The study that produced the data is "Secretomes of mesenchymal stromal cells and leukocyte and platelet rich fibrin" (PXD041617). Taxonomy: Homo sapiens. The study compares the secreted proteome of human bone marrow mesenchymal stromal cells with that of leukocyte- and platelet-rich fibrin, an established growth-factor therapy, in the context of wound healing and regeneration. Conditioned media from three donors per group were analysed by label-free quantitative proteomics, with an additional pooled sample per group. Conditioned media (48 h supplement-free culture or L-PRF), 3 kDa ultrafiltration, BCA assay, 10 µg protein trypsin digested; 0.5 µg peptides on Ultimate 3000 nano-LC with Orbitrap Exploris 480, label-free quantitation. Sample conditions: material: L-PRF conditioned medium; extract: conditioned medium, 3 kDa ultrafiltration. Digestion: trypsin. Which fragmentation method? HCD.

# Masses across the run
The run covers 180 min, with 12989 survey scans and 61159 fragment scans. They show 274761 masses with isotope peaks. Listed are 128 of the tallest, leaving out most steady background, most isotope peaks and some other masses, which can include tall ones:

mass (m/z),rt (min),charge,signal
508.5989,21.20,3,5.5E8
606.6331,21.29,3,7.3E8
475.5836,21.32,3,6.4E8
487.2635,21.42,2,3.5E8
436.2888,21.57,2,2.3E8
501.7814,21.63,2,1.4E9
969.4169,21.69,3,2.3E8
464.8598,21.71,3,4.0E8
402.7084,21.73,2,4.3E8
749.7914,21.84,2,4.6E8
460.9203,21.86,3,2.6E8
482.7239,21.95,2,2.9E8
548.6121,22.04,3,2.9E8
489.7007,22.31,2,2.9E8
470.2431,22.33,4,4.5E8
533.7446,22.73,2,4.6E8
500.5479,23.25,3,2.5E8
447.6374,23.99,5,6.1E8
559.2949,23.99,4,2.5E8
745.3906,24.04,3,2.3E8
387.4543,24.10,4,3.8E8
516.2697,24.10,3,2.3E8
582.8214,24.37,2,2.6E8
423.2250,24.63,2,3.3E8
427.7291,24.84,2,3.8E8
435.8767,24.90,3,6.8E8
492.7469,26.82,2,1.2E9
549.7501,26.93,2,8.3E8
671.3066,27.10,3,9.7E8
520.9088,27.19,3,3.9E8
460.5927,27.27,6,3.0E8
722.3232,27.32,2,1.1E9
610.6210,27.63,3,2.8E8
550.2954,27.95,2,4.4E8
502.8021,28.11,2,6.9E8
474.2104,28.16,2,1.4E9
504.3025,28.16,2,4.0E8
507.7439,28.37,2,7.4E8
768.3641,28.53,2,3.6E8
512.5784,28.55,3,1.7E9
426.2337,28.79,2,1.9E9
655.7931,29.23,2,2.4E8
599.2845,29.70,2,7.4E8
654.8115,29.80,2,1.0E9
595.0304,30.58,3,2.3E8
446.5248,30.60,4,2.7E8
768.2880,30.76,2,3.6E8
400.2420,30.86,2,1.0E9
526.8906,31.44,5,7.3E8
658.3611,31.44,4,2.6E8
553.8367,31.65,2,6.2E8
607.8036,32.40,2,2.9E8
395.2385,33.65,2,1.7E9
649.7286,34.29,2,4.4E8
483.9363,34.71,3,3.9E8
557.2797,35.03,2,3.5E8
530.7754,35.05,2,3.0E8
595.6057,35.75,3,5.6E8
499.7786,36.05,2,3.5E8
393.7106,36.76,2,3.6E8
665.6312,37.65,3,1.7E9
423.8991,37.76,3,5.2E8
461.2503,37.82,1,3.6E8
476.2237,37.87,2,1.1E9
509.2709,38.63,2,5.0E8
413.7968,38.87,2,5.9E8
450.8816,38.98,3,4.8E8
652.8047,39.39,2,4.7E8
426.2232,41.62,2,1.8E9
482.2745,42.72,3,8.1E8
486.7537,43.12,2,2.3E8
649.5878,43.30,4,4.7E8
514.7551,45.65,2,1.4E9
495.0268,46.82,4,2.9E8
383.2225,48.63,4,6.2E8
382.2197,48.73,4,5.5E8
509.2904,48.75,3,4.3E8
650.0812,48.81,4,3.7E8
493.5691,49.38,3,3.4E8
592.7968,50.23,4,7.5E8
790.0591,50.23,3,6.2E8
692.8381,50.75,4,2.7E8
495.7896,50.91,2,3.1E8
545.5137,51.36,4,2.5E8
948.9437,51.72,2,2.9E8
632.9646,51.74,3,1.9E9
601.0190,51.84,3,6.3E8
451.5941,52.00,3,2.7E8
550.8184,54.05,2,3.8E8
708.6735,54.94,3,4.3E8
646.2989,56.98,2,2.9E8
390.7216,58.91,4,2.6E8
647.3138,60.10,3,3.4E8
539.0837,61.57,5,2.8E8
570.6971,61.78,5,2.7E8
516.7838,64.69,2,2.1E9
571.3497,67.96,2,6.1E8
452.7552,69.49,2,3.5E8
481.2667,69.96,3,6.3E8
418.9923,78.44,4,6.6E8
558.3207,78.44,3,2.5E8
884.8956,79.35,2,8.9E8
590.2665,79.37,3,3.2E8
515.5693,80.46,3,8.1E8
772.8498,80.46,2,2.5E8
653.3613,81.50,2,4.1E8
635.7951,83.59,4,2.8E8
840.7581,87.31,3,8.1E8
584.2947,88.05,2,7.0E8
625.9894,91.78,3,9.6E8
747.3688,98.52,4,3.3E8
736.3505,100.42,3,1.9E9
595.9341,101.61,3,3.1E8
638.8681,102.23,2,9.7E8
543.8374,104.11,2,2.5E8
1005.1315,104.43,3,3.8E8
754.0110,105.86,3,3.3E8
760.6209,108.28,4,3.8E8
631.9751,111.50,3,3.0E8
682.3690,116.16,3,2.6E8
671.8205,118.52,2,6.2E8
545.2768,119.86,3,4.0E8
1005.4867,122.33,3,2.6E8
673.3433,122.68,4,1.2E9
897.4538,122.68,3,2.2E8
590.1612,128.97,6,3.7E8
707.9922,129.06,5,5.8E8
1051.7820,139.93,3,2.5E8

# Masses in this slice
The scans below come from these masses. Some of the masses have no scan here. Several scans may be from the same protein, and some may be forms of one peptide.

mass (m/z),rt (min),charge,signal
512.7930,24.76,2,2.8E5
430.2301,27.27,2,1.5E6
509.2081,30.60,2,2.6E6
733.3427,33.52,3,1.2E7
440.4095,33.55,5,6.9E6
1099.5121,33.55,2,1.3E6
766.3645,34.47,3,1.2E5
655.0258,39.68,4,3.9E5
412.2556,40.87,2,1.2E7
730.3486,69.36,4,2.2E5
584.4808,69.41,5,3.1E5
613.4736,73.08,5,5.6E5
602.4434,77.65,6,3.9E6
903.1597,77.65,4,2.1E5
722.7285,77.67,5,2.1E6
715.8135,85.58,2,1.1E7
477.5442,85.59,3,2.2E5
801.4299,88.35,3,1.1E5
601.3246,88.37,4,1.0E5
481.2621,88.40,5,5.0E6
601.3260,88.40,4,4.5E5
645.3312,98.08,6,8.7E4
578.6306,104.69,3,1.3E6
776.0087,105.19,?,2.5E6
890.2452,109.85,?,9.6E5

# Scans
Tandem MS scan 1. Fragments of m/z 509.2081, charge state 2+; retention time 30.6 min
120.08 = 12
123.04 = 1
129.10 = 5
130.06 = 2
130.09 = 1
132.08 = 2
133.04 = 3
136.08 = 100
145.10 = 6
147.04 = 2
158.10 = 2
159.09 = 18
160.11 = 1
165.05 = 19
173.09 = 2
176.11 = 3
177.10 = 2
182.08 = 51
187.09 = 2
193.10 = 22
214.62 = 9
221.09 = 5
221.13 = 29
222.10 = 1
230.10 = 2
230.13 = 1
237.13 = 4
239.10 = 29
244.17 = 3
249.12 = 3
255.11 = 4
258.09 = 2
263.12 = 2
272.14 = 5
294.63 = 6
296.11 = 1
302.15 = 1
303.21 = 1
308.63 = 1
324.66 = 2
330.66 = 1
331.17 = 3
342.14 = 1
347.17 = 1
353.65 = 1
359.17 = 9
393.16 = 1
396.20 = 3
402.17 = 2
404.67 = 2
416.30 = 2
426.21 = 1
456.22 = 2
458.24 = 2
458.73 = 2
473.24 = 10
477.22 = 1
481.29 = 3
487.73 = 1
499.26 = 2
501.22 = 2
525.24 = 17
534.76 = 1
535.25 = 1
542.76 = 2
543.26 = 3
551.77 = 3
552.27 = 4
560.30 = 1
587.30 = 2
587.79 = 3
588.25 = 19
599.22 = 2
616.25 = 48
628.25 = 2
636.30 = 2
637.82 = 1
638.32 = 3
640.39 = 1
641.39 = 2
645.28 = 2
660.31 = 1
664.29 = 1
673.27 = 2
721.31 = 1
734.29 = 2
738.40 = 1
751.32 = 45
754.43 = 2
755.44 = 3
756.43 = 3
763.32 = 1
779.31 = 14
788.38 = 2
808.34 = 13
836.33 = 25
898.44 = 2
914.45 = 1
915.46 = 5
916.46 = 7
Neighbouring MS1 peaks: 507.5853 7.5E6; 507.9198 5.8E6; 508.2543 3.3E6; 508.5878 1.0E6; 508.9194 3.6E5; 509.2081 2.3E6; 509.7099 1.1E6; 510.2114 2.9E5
Matched peaks:
133.04	immonium C(cam)
136.08	immonium Y
182.08	y1
221.09	y2-H2O
230.10	PC[Carbamidomethyl]-CO internal
239.10	y2
255.11	b2-NH3
258.09	PC[Carbamidomethyl] internal
272.14	b2
308.63	b5^2
331.17	a3
342.14	b3-NH3
359.17	b3
402.17	y3
456.22	b4
501.22	RSPC[Carbamidomethyl] internal
588.25	a5
599.22	b5-NH3
616.25	b5
751.32	a6
779.31	b6
808.34	a7
836.33	b7
Proposed peptide: DRSPC[Carbamidomethyl]YGY 99%
Protein: Alpha-2-macroglobulin (A2M, P01023)

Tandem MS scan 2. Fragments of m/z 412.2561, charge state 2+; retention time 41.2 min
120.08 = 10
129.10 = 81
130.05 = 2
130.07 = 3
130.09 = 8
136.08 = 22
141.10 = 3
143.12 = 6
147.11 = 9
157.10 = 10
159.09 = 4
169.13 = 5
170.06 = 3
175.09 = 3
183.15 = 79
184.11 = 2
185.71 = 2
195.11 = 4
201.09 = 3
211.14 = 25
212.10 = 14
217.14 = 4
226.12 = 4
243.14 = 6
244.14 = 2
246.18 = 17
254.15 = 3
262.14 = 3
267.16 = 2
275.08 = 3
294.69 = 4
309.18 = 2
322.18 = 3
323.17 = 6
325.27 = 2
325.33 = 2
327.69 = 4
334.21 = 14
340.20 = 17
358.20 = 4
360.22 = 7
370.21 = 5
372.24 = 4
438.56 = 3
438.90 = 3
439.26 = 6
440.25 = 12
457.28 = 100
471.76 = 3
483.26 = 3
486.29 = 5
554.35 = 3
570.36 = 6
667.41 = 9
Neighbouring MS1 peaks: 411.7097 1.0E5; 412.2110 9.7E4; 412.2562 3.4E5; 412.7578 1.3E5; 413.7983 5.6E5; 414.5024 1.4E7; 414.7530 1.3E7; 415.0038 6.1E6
Matched peaks:
129.10	a2
157.10	b2
183.15	PI-CO internal
184.11	PN-CO internal
211.14	PI internal
212.10	PN internal
246.18	y2
254.15	b3
334.21	y6^2
340.20	PNK internal
360.22	y3
440.25	y4-NH3
457.28	y4
570.36	y5
667.41	y6
Proposed peptide: GVPIPNKV 98%
Protein: Alpha-2-macroglobulin (A2M, P01023)

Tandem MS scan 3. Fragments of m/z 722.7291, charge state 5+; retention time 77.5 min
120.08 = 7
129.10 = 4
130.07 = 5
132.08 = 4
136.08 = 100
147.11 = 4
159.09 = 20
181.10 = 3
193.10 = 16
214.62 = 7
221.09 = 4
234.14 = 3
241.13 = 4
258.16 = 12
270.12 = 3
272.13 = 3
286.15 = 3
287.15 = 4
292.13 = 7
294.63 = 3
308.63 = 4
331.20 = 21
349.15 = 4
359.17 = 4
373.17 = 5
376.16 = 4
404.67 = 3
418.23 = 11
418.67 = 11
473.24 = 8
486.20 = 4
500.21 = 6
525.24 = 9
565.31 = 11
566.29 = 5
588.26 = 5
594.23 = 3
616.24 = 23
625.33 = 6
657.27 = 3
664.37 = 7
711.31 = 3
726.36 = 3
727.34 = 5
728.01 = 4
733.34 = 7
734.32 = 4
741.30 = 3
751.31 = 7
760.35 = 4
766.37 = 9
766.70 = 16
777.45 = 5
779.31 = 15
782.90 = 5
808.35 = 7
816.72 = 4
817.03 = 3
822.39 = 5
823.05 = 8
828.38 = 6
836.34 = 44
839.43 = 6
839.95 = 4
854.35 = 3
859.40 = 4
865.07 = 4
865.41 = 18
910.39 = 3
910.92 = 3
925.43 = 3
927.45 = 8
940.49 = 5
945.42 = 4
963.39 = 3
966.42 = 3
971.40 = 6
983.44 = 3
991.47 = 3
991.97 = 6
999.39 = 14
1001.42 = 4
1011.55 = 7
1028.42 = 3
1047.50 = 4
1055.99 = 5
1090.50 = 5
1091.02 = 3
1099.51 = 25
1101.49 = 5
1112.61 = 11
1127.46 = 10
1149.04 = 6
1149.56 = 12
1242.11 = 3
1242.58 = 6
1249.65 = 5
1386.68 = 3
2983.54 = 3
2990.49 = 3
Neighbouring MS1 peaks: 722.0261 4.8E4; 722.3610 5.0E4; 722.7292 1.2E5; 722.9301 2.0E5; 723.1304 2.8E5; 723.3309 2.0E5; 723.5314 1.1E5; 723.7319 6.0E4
Against scan 1, the neutral mass is about 2592.21 Da heavier. Recurring here: that scan's b2, b3, b5, b5^2, b6 and b7.
Matched peaks:
120.08	immonium F
129.10	y1-H2O
136.08	immonium Y
147.11	y1
159.09	immonium W
193.10	YG-CO internal
221.09	YG internal
234.14	y2
272.13	b2
292.13	YQ internal
308.63	b5^2
331.20	y3
349.15	GYQ internal
359.17	b3
418.23	y4
418.67	b7^2
500.21	b8^2
565.31	y5
588.26	a5
616.24	b5
625.33	y11^2
657.27	b10^2
664.37	y6
733.34	y19^3
751.31	a6
766.37	y20^3
766.70	y20^3 M+1
777.45	y7
779.31	b6
828.38	y21^3
836.34	b7
925.43	y23^3
971.40	a8
991.47	y17^2
991.97	y17^2 M+1
999.39	b8
1011.55	y9
1047.50	y18-NH3^2
1055.99	y18^2
1090.50	y19-H2O^2
1091.02	y19-NH3^2
1099.51	y19^2
1112.61	y10
1127.46	b9
1149.04	y20^2
1249.65	y11
Proposed peptide: DRSPC[Carbamidomethyl]YGYQWVSEEHEEAHHTAYLVFSPSK 99%
Protein: Alpha-2-macroglobulin (A2M, P01023)

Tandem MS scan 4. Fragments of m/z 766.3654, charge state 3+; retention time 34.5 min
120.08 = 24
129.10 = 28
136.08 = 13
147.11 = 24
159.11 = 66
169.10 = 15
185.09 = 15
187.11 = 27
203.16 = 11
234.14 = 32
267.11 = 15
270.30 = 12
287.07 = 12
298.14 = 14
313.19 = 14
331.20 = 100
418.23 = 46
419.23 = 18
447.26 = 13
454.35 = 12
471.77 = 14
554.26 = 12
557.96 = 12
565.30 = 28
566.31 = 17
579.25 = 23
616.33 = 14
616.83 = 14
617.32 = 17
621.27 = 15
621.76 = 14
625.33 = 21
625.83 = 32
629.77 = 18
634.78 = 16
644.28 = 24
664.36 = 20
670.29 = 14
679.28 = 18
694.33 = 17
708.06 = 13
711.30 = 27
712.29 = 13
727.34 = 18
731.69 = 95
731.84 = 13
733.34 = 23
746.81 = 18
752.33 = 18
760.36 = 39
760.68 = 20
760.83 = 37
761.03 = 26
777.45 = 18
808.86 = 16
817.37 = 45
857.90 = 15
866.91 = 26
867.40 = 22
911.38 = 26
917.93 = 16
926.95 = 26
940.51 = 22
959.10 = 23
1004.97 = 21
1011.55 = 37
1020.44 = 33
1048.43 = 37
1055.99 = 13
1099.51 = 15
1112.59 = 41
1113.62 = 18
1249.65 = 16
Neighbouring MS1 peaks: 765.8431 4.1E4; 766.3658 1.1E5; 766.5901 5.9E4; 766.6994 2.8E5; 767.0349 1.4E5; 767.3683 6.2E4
Against scan 3, this peptide measures about 1312.53 Da lighter. Shared peaks include scan 3's y7, y9, y10, y11, y11^2, y18^2, y19^2 and y19^3.
Matched peaks:
120.08	immonium F
129.10	y1-H2O
136.08	immonium Y
147.11	y1
159.11	a2
169.10	b2-H2O
185.09	SP internal
187.11	b2
234.14	y2
267.11	EH internal
298.14	b3-H2O
313.19	y3-H2O
331.20	y3
418.23	y4
447.26	AYLV internal
565.30	y5
616.33	y11-H2O^2
616.83	y11-NH3^2
625.33	y11^2
625.83	y11^2 M+1
634.78	b11-H2O^2
664.36	y6
670.29	b12-H2O^2
711.30	b6
733.34	y19^3
760.36	parent-H2O^3
760.68	parent-NH3^3
760.83	b13^2
777.45	y7
817.37	b14^2
857.90	b15-H2O^2
866.91	b15^2
911.38	b8
917.93	y16-H2O^2
926.95	y16^2
940.51	y8
1011.55	y9
1020.44	a9
1048.43	b9
1055.99	y18^2
1099.51	y19^2
1112.59	y10
1249.65	y11
Proposed peptide: VSEEHEEAHHTAYLVFSPSK 99%
Protein: Alpha-2-macroglobulin (A2M, P01023)

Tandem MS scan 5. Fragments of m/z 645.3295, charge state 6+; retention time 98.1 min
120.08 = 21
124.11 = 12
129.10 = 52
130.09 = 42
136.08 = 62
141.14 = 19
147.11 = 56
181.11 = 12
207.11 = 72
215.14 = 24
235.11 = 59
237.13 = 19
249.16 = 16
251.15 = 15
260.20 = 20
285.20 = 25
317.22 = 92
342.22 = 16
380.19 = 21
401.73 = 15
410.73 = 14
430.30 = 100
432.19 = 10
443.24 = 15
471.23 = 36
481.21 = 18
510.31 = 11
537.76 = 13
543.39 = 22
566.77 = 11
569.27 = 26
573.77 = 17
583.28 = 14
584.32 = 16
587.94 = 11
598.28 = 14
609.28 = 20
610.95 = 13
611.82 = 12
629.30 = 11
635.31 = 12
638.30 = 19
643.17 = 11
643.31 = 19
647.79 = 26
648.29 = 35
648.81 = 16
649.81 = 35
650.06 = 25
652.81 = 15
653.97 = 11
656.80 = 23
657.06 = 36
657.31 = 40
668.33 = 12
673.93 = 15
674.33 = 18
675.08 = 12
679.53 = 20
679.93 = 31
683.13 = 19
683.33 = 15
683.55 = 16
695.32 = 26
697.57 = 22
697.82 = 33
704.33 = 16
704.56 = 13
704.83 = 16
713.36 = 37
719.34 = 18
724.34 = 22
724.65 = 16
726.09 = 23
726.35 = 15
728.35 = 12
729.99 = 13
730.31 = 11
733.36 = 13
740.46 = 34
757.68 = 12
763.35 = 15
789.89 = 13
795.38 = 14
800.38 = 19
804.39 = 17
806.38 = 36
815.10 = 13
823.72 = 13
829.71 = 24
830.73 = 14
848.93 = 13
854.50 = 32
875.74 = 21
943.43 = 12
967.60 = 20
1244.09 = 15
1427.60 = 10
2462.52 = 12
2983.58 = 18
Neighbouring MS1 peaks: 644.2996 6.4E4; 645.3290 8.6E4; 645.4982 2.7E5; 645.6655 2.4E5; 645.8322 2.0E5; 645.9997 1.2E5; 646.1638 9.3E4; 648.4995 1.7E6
Matched peaks:
120.08	immonium F
129.10	y1-H2O
130.09	y1-NH3
136.08	immonium Y
147.11	y1
207.11	a2
235.11	b2
260.20	y2
317.22	y3
342.22	y7^2
380.19	HLE internal
430.30	y4
432.19	b11^3
443.24	a4
471.23	b4
543.39	y5
583.28	b10^2
584.32	b5
647.79	b11^2
648.29	b11^2 M+1
653.97	b17^3
695.32	b12-H2O^2
704.33	b12^2
704.83	b12^2 M+1
713.36	b6
740.46	y8
763.35	b20^3
829.71	b22^3
854.50	y9
967.60	y10
1244.09	b22^2
Proposed peptide: SFVHLEPMSHELPC[Carbamidomethyl]GHTQTVQAHYILNGGT[Dehydrated]LLGLK 85%
Protein: Alpha-2-macroglobulin (A2M, P01023)

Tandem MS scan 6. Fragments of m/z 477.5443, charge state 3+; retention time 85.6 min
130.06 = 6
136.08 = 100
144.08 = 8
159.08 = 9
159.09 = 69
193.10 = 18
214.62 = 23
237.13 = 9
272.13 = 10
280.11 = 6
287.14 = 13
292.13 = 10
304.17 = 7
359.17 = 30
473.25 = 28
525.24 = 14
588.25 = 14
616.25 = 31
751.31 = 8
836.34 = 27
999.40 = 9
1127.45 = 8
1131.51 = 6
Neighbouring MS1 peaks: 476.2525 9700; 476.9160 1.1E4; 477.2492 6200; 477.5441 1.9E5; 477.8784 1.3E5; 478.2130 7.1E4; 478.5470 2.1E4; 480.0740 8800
Compared with scan 1, this peptide measures about 413.21 Da heavier. Shared peaks include scan 1's b2, b3, b5 and b7.
Matched peaks:
136.08	immonium Y
159.09	immonium W
272.13	b2
292.13	YQ internal
304.17	y2
359.17	b3
588.25	a5
616.25	b5
836.34	b7
999.40	b8
1127.45	b9
Proposed peptide: DRSPC[Carbamidomethyl]YGYQWV 99%
Protein: Alpha-2-macroglobulin (A2M, P01023)

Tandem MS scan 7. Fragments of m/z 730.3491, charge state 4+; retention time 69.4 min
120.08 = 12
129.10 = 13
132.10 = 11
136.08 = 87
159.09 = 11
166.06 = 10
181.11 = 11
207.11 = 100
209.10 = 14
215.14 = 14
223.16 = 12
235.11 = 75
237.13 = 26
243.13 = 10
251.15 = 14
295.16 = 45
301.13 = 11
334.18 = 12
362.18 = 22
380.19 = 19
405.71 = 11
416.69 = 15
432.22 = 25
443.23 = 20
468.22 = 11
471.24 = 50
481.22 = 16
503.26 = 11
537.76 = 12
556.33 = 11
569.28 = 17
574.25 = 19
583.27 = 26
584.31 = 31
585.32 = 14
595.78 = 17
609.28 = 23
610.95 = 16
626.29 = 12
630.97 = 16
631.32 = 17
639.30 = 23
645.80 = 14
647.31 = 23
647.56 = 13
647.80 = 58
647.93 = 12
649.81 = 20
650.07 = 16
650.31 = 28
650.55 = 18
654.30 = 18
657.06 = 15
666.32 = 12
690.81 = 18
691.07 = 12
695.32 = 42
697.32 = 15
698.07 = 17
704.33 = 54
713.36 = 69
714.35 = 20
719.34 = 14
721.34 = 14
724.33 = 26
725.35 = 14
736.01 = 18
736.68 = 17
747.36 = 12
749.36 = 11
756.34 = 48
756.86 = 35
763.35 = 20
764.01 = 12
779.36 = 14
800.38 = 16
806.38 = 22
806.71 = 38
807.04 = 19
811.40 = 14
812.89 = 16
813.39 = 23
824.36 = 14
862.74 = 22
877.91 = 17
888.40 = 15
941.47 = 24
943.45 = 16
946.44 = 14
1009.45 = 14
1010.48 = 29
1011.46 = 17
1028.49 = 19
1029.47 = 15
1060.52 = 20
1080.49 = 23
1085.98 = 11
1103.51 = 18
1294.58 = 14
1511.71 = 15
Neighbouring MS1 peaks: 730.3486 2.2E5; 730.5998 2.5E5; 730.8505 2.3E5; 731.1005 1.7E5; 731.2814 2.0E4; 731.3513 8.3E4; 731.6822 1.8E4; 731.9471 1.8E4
Relative to scan 5, this peptide measures about 948.57 Da lighter. Recurring here: that scan's b2, b4, b5, b6, b10^2, b11^2, b12^2 and b20^3.
Matched peaks:
120.08	immonium F
132.10	y1
136.08	immonium Y
181.11	AH-CO internal
207.11	a2
209.10	AH internal
215.14	LE-CO internal
223.16	HL-CO internal
235.11	b2
237.13	VH internal
243.13	LE internal
251.15	HL internal
295.16	y2
301.13	HY internal
334.18	b3
362.18	HLE-H2O internal
380.19	HLE internal
405.71	b7^2
432.22	y3
468.22	HTQT internal
471.24	b4
503.26	y4
556.33	a5
583.27	b10^2
584.31	b5
630.97	y16^3
631.32	y5
647.80	b11^2
695.32	PMSHEL internal
704.33	b12^2
713.36	b6
736.01	y19^3
747.36	y13-H2O^2
756.34	y13^2
763.35	b20^3
812.89	y14^2
813.39	y14^2 M+1
941.47	b8
1010.48	b9-H2O
1028.49	b9
1060.52	y9
1085.98	b19-H2O^2
1103.51	y19^2
1294.58	b11
1511.71	y13
Proposed peptide: SFVHLEPMSHELPC[Carbamidomethyl]GHTQTVQAHYI 99%
Protein: Alpha-2-macroglobulin (A2M, P01023)

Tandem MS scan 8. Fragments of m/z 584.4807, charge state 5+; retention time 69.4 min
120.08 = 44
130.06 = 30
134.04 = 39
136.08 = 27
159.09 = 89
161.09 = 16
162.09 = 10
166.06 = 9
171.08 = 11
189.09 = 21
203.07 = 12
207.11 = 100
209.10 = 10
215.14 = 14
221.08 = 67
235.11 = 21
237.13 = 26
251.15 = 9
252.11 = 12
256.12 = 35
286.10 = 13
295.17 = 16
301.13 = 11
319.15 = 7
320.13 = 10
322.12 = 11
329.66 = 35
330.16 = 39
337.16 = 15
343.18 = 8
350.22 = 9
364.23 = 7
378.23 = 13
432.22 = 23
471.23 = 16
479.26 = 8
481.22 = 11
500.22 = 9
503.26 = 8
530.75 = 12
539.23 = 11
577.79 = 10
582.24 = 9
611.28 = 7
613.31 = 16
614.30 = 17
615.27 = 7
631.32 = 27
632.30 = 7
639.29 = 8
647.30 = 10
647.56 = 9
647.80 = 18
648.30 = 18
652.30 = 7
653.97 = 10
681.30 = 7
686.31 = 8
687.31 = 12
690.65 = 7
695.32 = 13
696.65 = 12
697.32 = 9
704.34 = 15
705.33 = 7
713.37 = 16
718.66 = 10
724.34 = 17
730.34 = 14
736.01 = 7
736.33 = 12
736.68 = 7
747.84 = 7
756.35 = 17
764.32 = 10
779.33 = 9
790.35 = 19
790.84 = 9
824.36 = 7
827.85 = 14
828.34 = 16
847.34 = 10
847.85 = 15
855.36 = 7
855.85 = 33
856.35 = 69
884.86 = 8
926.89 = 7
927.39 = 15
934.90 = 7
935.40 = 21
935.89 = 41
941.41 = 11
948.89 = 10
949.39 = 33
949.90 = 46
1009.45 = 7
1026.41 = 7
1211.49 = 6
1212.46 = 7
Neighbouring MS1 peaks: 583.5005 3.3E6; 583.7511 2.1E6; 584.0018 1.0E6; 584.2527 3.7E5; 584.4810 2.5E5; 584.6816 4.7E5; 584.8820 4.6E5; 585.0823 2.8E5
The same neutral mass as scan 7, at another charge and at about the same time. Recurring here: that scan's b11^2, b12^2, y2, y3, y4, y5, y13^2 and y19^3.
Matched peaks:
120.08	immonium F
136.08	immonium Y
207.11	a2
235.11	b2
295.17	y2
337.16	QAH internal
350.22	VHL internal
432.22	y3
471.23	b4
479.26	VHLE internal
500.22	QAHY internal
503.26	y4
582.24	PMSHE internal
614.30	y5-NH3
631.32	y5
647.80	b11^2
648.30	b11^2 M+1
653.97	b17^3
695.32	PMSHEL internal
696.65	b18^3
704.34	b12^2
713.37	b6
730.34	b19^3
736.01	y19^3
736.33	y19^3 M+1
747.84	y13-NH3^2
756.35	y13^2
Proposed peptide: SFVHLEPMSHELPC[Carbamidomethyl]GHTQTVQAHYI 99%
Protein: Alpha-2-macroglobulin (A2M, P01023)

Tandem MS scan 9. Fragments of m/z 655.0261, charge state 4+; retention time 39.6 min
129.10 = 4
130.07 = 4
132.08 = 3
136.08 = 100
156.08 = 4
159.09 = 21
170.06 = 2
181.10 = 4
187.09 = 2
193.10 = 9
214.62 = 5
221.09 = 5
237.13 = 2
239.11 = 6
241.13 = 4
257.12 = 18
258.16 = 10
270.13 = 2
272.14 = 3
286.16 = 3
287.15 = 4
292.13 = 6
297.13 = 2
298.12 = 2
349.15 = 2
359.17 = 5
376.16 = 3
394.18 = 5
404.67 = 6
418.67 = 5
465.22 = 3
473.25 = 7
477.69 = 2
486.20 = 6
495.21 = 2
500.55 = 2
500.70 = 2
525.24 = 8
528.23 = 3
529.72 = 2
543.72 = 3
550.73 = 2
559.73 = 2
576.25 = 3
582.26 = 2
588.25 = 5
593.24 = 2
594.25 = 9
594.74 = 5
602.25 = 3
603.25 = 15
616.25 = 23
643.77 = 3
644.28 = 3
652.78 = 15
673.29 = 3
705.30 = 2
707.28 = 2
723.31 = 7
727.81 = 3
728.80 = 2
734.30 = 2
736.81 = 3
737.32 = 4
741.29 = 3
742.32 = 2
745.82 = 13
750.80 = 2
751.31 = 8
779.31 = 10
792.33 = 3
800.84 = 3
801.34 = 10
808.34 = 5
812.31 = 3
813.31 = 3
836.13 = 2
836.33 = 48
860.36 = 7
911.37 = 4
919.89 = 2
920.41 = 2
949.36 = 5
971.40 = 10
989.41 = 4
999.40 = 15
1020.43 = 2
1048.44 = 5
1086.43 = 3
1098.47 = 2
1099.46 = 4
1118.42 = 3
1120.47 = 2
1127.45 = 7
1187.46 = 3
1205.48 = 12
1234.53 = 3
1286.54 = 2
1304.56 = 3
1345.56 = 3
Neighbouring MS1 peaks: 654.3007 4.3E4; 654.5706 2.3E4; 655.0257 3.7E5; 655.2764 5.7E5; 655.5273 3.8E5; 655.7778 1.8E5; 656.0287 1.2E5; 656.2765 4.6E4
Compared with scan 3, this peptide measures about 992.53 Da lighter. Shared peaks include that scan's b2, b3, b5, b6, b7, b7^2, b8 and b9. Moved by the same mass, divided by the ion's charge: that scan's y17^2 to 495.21 (y8^2 here), y18^2 to 559.73 (y9^2 here), y19^2 to 603.25 (y10^2 here), y20^2 to 652.78 (y11^2 here).
Matched peaks:
136.08	immonium Y
159.09	immonium W
193.10	YG-CO internal
221.09	YG internal
239.11	y2-H2O
257.12	y2
258.16	WV-CO internal
272.14	b2
286.16	WV internal
292.13	YQ internal
349.15	GYQ internal
359.17	b3
394.18	y3
418.67	b7^2
465.22	y4
486.20	y8-H2O^2
495.21	y8^2
550.73	y9-H2O^2
559.73	y9^2
576.25	y5-H2O
588.25	a5
594.25	y10-H2O^2
603.25	y10^2
616.25	b5
643.77	y11-H2O^2
644.28	y11-H2O^2 M+1
652.78	y11^2
705.30	y6-H2O
723.31	y6
736.81	y12-H2O^2
737.32	y12-H2O^2 M+1
745.82	y12^2
751.31	a6
779.31	b6
800.84	y13-H2O^2
801.34	y13-NH3^2
808.34	a7
836.33	b7
860.36	y7
911.37	y15-NH3^2
919.89	y15^2
971.40	y8-H2O
989.41	y8
999.40	b8
1099.46	a9
1127.45	b9
1187.46	y10-H2O
1205.48	y10
1286.54	y11-H2O
1304.56	y11
Proposed peptide: DRSPC[Carbamidomethyl]YGYQWVSEEHEEAHHT 99%
Protein: Alpha-2-macroglobulin (A2M, P01023)

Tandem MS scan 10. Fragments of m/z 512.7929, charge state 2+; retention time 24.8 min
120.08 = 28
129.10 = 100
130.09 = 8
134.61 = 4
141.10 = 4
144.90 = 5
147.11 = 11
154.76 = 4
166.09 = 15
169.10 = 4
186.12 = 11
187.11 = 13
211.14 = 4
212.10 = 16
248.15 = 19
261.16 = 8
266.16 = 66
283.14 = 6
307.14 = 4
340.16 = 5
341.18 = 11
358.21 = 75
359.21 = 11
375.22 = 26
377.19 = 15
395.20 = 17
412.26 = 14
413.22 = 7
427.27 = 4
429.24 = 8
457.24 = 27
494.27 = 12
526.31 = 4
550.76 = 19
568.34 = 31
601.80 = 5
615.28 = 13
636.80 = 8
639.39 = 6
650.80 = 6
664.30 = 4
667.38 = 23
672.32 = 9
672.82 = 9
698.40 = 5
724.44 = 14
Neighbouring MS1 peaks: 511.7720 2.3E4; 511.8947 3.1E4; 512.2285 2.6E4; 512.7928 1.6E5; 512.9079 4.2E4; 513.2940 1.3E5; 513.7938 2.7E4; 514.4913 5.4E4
Matched peaks:
129.10	y1-H2O
130.09	y1-NH3
147.11	y1
261.16	y2
283.14	b3-H2O
340.16	b4-H2O
341.18	y3-NH3
358.21	y3
457.24	b5
568.34	y5
667.38	b7
724.44	y7
Proposed peptide: DGKGVPIPNK 99%
Protein: Alpha-2-macroglobulin (A2M, P01023) (or a close relative)

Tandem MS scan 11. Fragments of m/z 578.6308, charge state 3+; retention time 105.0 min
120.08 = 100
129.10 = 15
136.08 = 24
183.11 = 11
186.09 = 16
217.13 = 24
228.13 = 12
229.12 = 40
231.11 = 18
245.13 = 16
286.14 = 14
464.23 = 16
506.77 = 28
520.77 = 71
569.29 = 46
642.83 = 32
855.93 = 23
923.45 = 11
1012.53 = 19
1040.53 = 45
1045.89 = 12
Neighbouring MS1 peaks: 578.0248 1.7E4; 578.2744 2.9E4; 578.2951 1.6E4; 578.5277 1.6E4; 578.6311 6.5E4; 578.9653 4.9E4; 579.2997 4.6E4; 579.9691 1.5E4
Matched peaks:
120.08	immonium F
186.09	QG internal
217.13	PF-CO internal
228.13	y2-H2O
229.12	y2-NH3
245.13	PF internal
286.14	y3-NH3
464.23	b8^2
520.77	b9^2
569.29	b10^2
642.83	b11^2
1012.53	a9
1040.53	b9
Proposed peptide: VDSHFRQGIPFFGQV 90%
Protein: Alpha-2-macroglobulin (A2M, P01023)

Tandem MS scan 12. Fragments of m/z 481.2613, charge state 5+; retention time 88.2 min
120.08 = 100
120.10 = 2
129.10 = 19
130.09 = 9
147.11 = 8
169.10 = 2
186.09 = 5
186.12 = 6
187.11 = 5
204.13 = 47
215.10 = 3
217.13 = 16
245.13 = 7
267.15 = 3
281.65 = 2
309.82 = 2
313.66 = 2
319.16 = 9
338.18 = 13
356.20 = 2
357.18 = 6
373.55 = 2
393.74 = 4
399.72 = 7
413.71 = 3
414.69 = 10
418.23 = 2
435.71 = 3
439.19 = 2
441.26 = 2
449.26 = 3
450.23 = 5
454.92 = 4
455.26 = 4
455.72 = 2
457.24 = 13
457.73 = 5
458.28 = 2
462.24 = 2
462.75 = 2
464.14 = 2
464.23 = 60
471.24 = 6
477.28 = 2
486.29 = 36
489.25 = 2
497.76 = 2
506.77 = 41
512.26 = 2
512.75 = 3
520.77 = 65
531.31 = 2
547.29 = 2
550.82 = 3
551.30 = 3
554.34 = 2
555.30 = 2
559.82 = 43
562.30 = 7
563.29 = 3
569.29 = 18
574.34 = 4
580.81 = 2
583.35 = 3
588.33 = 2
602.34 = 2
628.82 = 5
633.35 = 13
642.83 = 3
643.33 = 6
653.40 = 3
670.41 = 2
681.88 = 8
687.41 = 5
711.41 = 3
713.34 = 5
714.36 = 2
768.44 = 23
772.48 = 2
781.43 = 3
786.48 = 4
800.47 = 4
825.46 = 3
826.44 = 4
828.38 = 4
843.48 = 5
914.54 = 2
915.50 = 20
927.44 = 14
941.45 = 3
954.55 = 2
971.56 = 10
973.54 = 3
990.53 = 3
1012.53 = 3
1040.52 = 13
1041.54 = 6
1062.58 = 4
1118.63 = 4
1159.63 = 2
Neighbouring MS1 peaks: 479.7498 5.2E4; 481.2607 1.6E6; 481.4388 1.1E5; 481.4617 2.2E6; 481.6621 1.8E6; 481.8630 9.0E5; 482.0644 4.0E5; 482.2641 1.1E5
Relative to scan 11, this peptide measures about 668.40 Da heavier. Recurring here: that scan's b8^2, b9, b9^2, b10^2 and b11^2.
Matched peaks:
120.08	immonium F
129.10	y1-H2O
130.09	y1-NH3
147.11	y1
186.09	QG internal
186.12	y2-H2O
187.11	a2
204.13	y2
215.10	b2
217.13	PF-CO internal
245.13	PF internal
309.82	b8^3
319.16	y3
373.55	y10^3
393.74	y7^2
418.23	y4
435.71	b7^2
439.19	b4
441.26	GQVR internal
449.26	y8-NH3^2
454.92	y12^3
455.26	y12^3 M+1
455.72	b8-NH3^2
464.23	b8^2
477.28	y9-H2O^2
486.29	y9^2
489.25	FRQG internal
520.77	b9^2
531.31	y5
550.82	y10-H2O^2
551.30	y10-NH3^2
559.82	y10^2
569.29	b10^2
633.35	y11^2
642.83	b11^2
681.88	y12^2
687.41	y6
786.48	y7
914.54	y8
927.44	b8
971.56	y9
973.54	y17-H2O^2
1012.53	a9
1040.52	b9
1118.63	y10
Proposed peptide: VDSHFRQGIPFFGQVRLVDGK 99%
Protein: Alpha-2-macroglobulin (A2M, P01023)

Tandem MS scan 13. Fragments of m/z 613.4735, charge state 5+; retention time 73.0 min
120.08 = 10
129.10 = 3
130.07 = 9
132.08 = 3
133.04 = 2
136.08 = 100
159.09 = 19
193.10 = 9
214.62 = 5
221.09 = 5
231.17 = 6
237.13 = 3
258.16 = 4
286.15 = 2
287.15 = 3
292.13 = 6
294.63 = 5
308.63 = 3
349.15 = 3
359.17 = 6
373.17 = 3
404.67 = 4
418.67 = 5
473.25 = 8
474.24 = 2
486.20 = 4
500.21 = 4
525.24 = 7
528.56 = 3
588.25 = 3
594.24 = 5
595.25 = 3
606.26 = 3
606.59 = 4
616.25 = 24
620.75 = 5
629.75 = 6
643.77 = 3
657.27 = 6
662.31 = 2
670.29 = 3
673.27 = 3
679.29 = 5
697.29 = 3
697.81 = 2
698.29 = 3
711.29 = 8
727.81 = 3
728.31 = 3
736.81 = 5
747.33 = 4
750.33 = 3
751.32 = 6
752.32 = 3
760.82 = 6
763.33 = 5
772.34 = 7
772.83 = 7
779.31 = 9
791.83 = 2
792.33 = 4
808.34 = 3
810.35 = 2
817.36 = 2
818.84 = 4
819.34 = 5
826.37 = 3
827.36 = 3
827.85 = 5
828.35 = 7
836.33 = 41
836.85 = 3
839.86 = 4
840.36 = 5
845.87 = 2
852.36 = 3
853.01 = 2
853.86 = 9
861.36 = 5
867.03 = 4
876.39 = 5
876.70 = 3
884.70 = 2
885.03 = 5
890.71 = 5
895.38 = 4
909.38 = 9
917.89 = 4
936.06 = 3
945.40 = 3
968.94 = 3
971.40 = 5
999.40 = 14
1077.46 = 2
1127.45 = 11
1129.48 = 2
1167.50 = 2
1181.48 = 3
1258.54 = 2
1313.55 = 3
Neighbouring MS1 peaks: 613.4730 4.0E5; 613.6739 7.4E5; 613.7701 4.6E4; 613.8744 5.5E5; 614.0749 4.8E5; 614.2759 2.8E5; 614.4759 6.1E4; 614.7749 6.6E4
Against scan 9, this peptide measures about 446.26 Da heavier. Shared peaks include that scan's b3, b5, b6, b7, b7^2, b8 and b9. Moved by the same mass, divided by the ion's charge: scan 9's y10^2 to 826.37 (y14^2 here), y12^2 to 968.94 (y16^2 here).
Matched peaks:
133.04	immonium C(cam)
136.08	immonium Y
159.09	immonium W
193.10	YG-CO internal
221.09	YG internal
231.17	y2
258.16	WV-CO internal
286.15	WV internal
292.13	YQ internal
308.63	b5^2
349.15	GYQ internal
359.17	b3
418.67	b7^2
500.21	b8^2
588.25	a5
616.25	b5
657.27	b10^2
697.81	b11-H2O^2
698.29	b11-NH3^2
750.33	b12^2
751.32	a6
779.31	b6
808.34	a7
817.36	y14-H2O^2
826.37	y14^2
836.33	b7
867.03	b21^3
890.71	b22^3
968.94	y16^2
971.40	a8
999.40	b8
1127.45	b9
1313.55	b10
Proposed peptide: DRSPC[Carbamidomethyl]YGYQWVSEEHEEAHHTAYLV 99%
Protein: Alpha-2-macroglobulin (A2M, P01023)

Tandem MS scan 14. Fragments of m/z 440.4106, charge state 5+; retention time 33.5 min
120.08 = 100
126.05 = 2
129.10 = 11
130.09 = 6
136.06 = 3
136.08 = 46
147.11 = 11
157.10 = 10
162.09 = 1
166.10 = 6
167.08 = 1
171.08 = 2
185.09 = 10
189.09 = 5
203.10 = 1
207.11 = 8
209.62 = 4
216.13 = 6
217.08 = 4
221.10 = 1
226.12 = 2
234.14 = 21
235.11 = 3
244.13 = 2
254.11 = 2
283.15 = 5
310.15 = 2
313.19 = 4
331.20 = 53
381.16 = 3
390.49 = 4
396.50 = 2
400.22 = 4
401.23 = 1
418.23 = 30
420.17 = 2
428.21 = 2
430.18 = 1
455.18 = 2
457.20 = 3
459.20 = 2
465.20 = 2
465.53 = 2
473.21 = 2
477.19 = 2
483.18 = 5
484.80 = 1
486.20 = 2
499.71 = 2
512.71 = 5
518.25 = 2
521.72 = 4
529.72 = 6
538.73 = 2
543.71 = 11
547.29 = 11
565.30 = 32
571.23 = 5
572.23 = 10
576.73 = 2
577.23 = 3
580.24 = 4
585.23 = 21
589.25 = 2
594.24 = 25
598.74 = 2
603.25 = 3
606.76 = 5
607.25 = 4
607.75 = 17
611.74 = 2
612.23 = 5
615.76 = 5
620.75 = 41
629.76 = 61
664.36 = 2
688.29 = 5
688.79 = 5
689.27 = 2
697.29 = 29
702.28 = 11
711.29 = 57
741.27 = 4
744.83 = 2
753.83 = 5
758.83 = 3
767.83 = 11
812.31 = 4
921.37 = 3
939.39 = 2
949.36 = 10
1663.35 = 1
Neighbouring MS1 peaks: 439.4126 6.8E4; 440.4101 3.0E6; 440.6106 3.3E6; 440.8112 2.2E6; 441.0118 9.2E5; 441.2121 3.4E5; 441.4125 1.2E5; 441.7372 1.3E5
Compared with scan 4, this peptide measures about 99.06 Da lighter. Shared peaks include scan 4's y1, y2, y3, y4, y5 and y6. Shifted by that mass, divided by the ion's charge: scan 4's b6 to 612.23 (b5 here), b8 to 812.31 (b7 here), b9 to 949.36 (b8 here), b13^2 to 711.29 (b12^2 here), b14^2 to 767.83 (b13^2 here).
Matched peaks:
120.08	immonium F
129.10	y1-H2O
130.09	y1-NH3
136.08	immonium Y
147.11	y1
157.10	y3-H2O^2
166.10	y3^2
167.08	SP-H2O internal
185.09	SP internal
189.09	a2
207.11	AY-CO internal
209.62	y4^2
216.13	y2-H2O
217.08	b2
234.14	y2
235.11	AY internal
283.15	y5^2
310.15	HTA internal
313.19	y3-H2O
331.20	y3
396.50	b10^3
400.22	y4-H2O
418.23	y4
420.17	b11^3
455.18	a4
473.21	HTAY internal
483.18	b4
543.71	b9^2
547.29	y5-H2O
565.30	y5
585.23	b10-H2O^2
594.24	b10^2
612.23	b5
620.75	b11-H2O^2
629.76	b11^2
664.36	y6
702.28	b12-H2O^2
711.29	b12^2
741.27	b6
758.83	b13-H2O^2
767.83	b13^2
812.31	b7
921.37	a8
949.36	b8
Proposed peptide: SEEHEEAHHTAYLVFSPSK 99%
Protein: Alpha-2-macroglobulin (A2M, P01023)

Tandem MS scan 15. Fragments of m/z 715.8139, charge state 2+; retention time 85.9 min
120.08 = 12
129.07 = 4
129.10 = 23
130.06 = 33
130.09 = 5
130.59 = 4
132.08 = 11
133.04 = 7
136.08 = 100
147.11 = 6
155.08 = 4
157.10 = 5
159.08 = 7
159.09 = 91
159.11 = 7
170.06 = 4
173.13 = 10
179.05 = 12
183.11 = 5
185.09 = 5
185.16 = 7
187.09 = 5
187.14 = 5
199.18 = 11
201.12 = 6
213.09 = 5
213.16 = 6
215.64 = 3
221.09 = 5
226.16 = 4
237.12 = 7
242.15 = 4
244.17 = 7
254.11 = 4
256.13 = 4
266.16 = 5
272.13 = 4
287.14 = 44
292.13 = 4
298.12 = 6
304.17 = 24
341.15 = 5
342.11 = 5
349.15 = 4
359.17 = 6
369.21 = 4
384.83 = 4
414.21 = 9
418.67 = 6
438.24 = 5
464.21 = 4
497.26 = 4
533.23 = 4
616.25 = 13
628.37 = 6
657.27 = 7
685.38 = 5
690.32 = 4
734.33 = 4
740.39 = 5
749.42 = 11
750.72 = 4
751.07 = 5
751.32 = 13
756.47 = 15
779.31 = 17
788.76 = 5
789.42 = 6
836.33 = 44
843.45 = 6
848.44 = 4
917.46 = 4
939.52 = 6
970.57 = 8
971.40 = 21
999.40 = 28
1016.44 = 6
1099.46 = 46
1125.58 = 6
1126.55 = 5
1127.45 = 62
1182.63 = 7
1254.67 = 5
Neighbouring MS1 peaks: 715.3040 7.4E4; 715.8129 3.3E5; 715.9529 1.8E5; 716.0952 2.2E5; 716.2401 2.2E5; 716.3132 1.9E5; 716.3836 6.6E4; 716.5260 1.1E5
The same neutral mass as scan 6, at another charge and at about the same time. Recurring here: scan 6's b2, b3, b5, b7, b8, b9 and y2.
Matched peaks:
133.04	immonium C(cam)
136.08	immonium Y
157.10	SP-CO internal
159.09	immonium W
185.09	SP internal
272.13	b2
292.13	YQ internal
304.17	y2
359.17	b3
414.21	y3-H2O
418.67	b7^2
616.25	b5
657.27	b10^2
779.31	b6
836.33	b7
971.40	a8
999.40	b8
1099.46	a9
1127.45	b9
Proposed peptide: DRSPC[Carbamidomethyl]YGYQWV 99%
Protein: Alpha-2-macroglobulin (A2M, P01023)

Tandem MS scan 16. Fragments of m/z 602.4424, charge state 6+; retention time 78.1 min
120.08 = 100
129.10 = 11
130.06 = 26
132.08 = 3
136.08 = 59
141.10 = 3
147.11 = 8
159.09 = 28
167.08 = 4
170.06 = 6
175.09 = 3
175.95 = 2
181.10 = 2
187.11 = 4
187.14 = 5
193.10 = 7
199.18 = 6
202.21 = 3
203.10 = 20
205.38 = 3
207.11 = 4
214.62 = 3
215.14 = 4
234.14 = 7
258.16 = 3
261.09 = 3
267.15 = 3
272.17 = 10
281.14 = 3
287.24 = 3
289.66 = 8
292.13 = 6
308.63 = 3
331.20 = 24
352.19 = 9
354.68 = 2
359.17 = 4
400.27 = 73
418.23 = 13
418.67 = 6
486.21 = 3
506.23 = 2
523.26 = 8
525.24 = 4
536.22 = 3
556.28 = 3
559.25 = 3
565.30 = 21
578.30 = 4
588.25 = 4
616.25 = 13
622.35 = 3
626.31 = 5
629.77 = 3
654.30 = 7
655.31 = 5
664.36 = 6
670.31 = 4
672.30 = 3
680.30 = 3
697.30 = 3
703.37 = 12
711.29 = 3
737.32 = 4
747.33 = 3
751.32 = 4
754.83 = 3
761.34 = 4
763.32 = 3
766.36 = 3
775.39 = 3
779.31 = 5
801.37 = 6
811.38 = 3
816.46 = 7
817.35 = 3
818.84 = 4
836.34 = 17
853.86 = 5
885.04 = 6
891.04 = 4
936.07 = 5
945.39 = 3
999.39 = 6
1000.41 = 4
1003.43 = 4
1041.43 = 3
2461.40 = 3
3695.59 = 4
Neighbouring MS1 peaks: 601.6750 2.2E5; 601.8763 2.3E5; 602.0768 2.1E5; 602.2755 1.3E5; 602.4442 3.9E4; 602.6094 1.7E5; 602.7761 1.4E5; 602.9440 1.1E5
Same neutral mass as scan 3, at another charge. The peaks in common include that scan's b8, y1, y2, y3, y4, y5, y6 and y20^3.
Matched peaks:
120.08	immonium F
129.10	y1-H2O
136.08	immonium Y
147.11	y1
159.09	immonium W
187.11	VS internal
234.14	y2
292.13	YQ internal
308.63	b5^2
331.20	y3
359.17	b3
418.23	y4
418.67	b7^2
565.30	y5
588.25	a5
616.25	b5
664.36	y6
766.36	y20^3
779.31	b6
836.34	b7
999.39	b8
Proposed peptide: DRSPC[Carbamidomethyl]YGYQWVSEEHEEAHHTAYLVFSPSK 90%
Protein: Alpha-2-macroglobulin (A2M, P01023)

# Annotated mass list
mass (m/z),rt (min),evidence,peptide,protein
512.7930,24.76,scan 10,DGKGVPIPNK,A2M (or a close relative)
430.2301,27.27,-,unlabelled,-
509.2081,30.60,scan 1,DRSPC[Carbamidomethyl]YGY,A2M
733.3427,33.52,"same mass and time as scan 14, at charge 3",SEEHEEAHHTAYLVFSPSK,A2M
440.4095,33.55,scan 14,SEEHEEAHHTAYLVFSPSK,A2M
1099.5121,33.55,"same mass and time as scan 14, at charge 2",SEEHEEAHHTAYLVFSPSK,A2M
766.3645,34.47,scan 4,VSEEHEEAHHTAYLVFSPSK,A2M
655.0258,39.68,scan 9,DRSPC[Carbamidomethyl]YGYQWVSEEHEEAHHT,A2M
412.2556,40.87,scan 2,GVPIPNKV,A2M
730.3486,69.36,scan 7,SFVHLEPMSHELPC[Carbamidomethyl]GHTQTVQAHYI,A2M
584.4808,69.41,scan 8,SFVHLEPMSHELPC[Carbamidomethyl]GHTQTVQAHYI,A2M
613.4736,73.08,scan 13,DRSPC[Carbamidomethyl]YGYQWVSEEHEEAHHTAYLV,A2M
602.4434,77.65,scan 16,DRSPC[Carbamidomethyl]YGYQWVSEEHEEAHHTAYLVFSPSK,A2M
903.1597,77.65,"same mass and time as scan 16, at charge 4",DRSPC[Carbamidomethyl]YGYQWVSEEHEEAHHTAYLVFSPSK,A2M
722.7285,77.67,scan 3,DRSPC[Carbamidomethyl]YGYQWVSEEHEEAHHTAYLVFSPSK,A2M
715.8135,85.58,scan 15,DRSPC[Carbamidomethyl]YGYQWV,A2M
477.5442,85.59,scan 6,DRSPC[Carbamidomethyl]YGYQWV,A2M
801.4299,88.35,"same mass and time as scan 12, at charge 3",VDSHFRQGIPFFGQVRLVDGK,A2M
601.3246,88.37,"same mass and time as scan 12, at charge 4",VDSHFRQGIPFFGQVRLVDGK,A2M
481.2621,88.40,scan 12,VDSHFRQGIPFFGQVRLVDGK,A2M
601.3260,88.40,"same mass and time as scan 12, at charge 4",VDSHFRQGIPFFGQVRLVDGK,A2M
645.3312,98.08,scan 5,SFVHLEPMSHELPC[Carbamidomethyl]GHTQTVQAHYILNGGT[Dehydrated]LLGLK,A2M
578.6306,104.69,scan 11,VDSHFRQGIPFFGQV,A2M
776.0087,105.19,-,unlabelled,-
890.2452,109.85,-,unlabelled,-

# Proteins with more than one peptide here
- Scans 1, 2, 3, 4, 5, 6, 7, 8, 9, 10, 11, 12, 13, 14, 15 and 16: 13 peptides of Alpha-2-macroglobulin (A2M, P01023). These scans cover residues 355-383 and 427-491 of its 1474 residues. 1 of the peptides could also come from a close relative.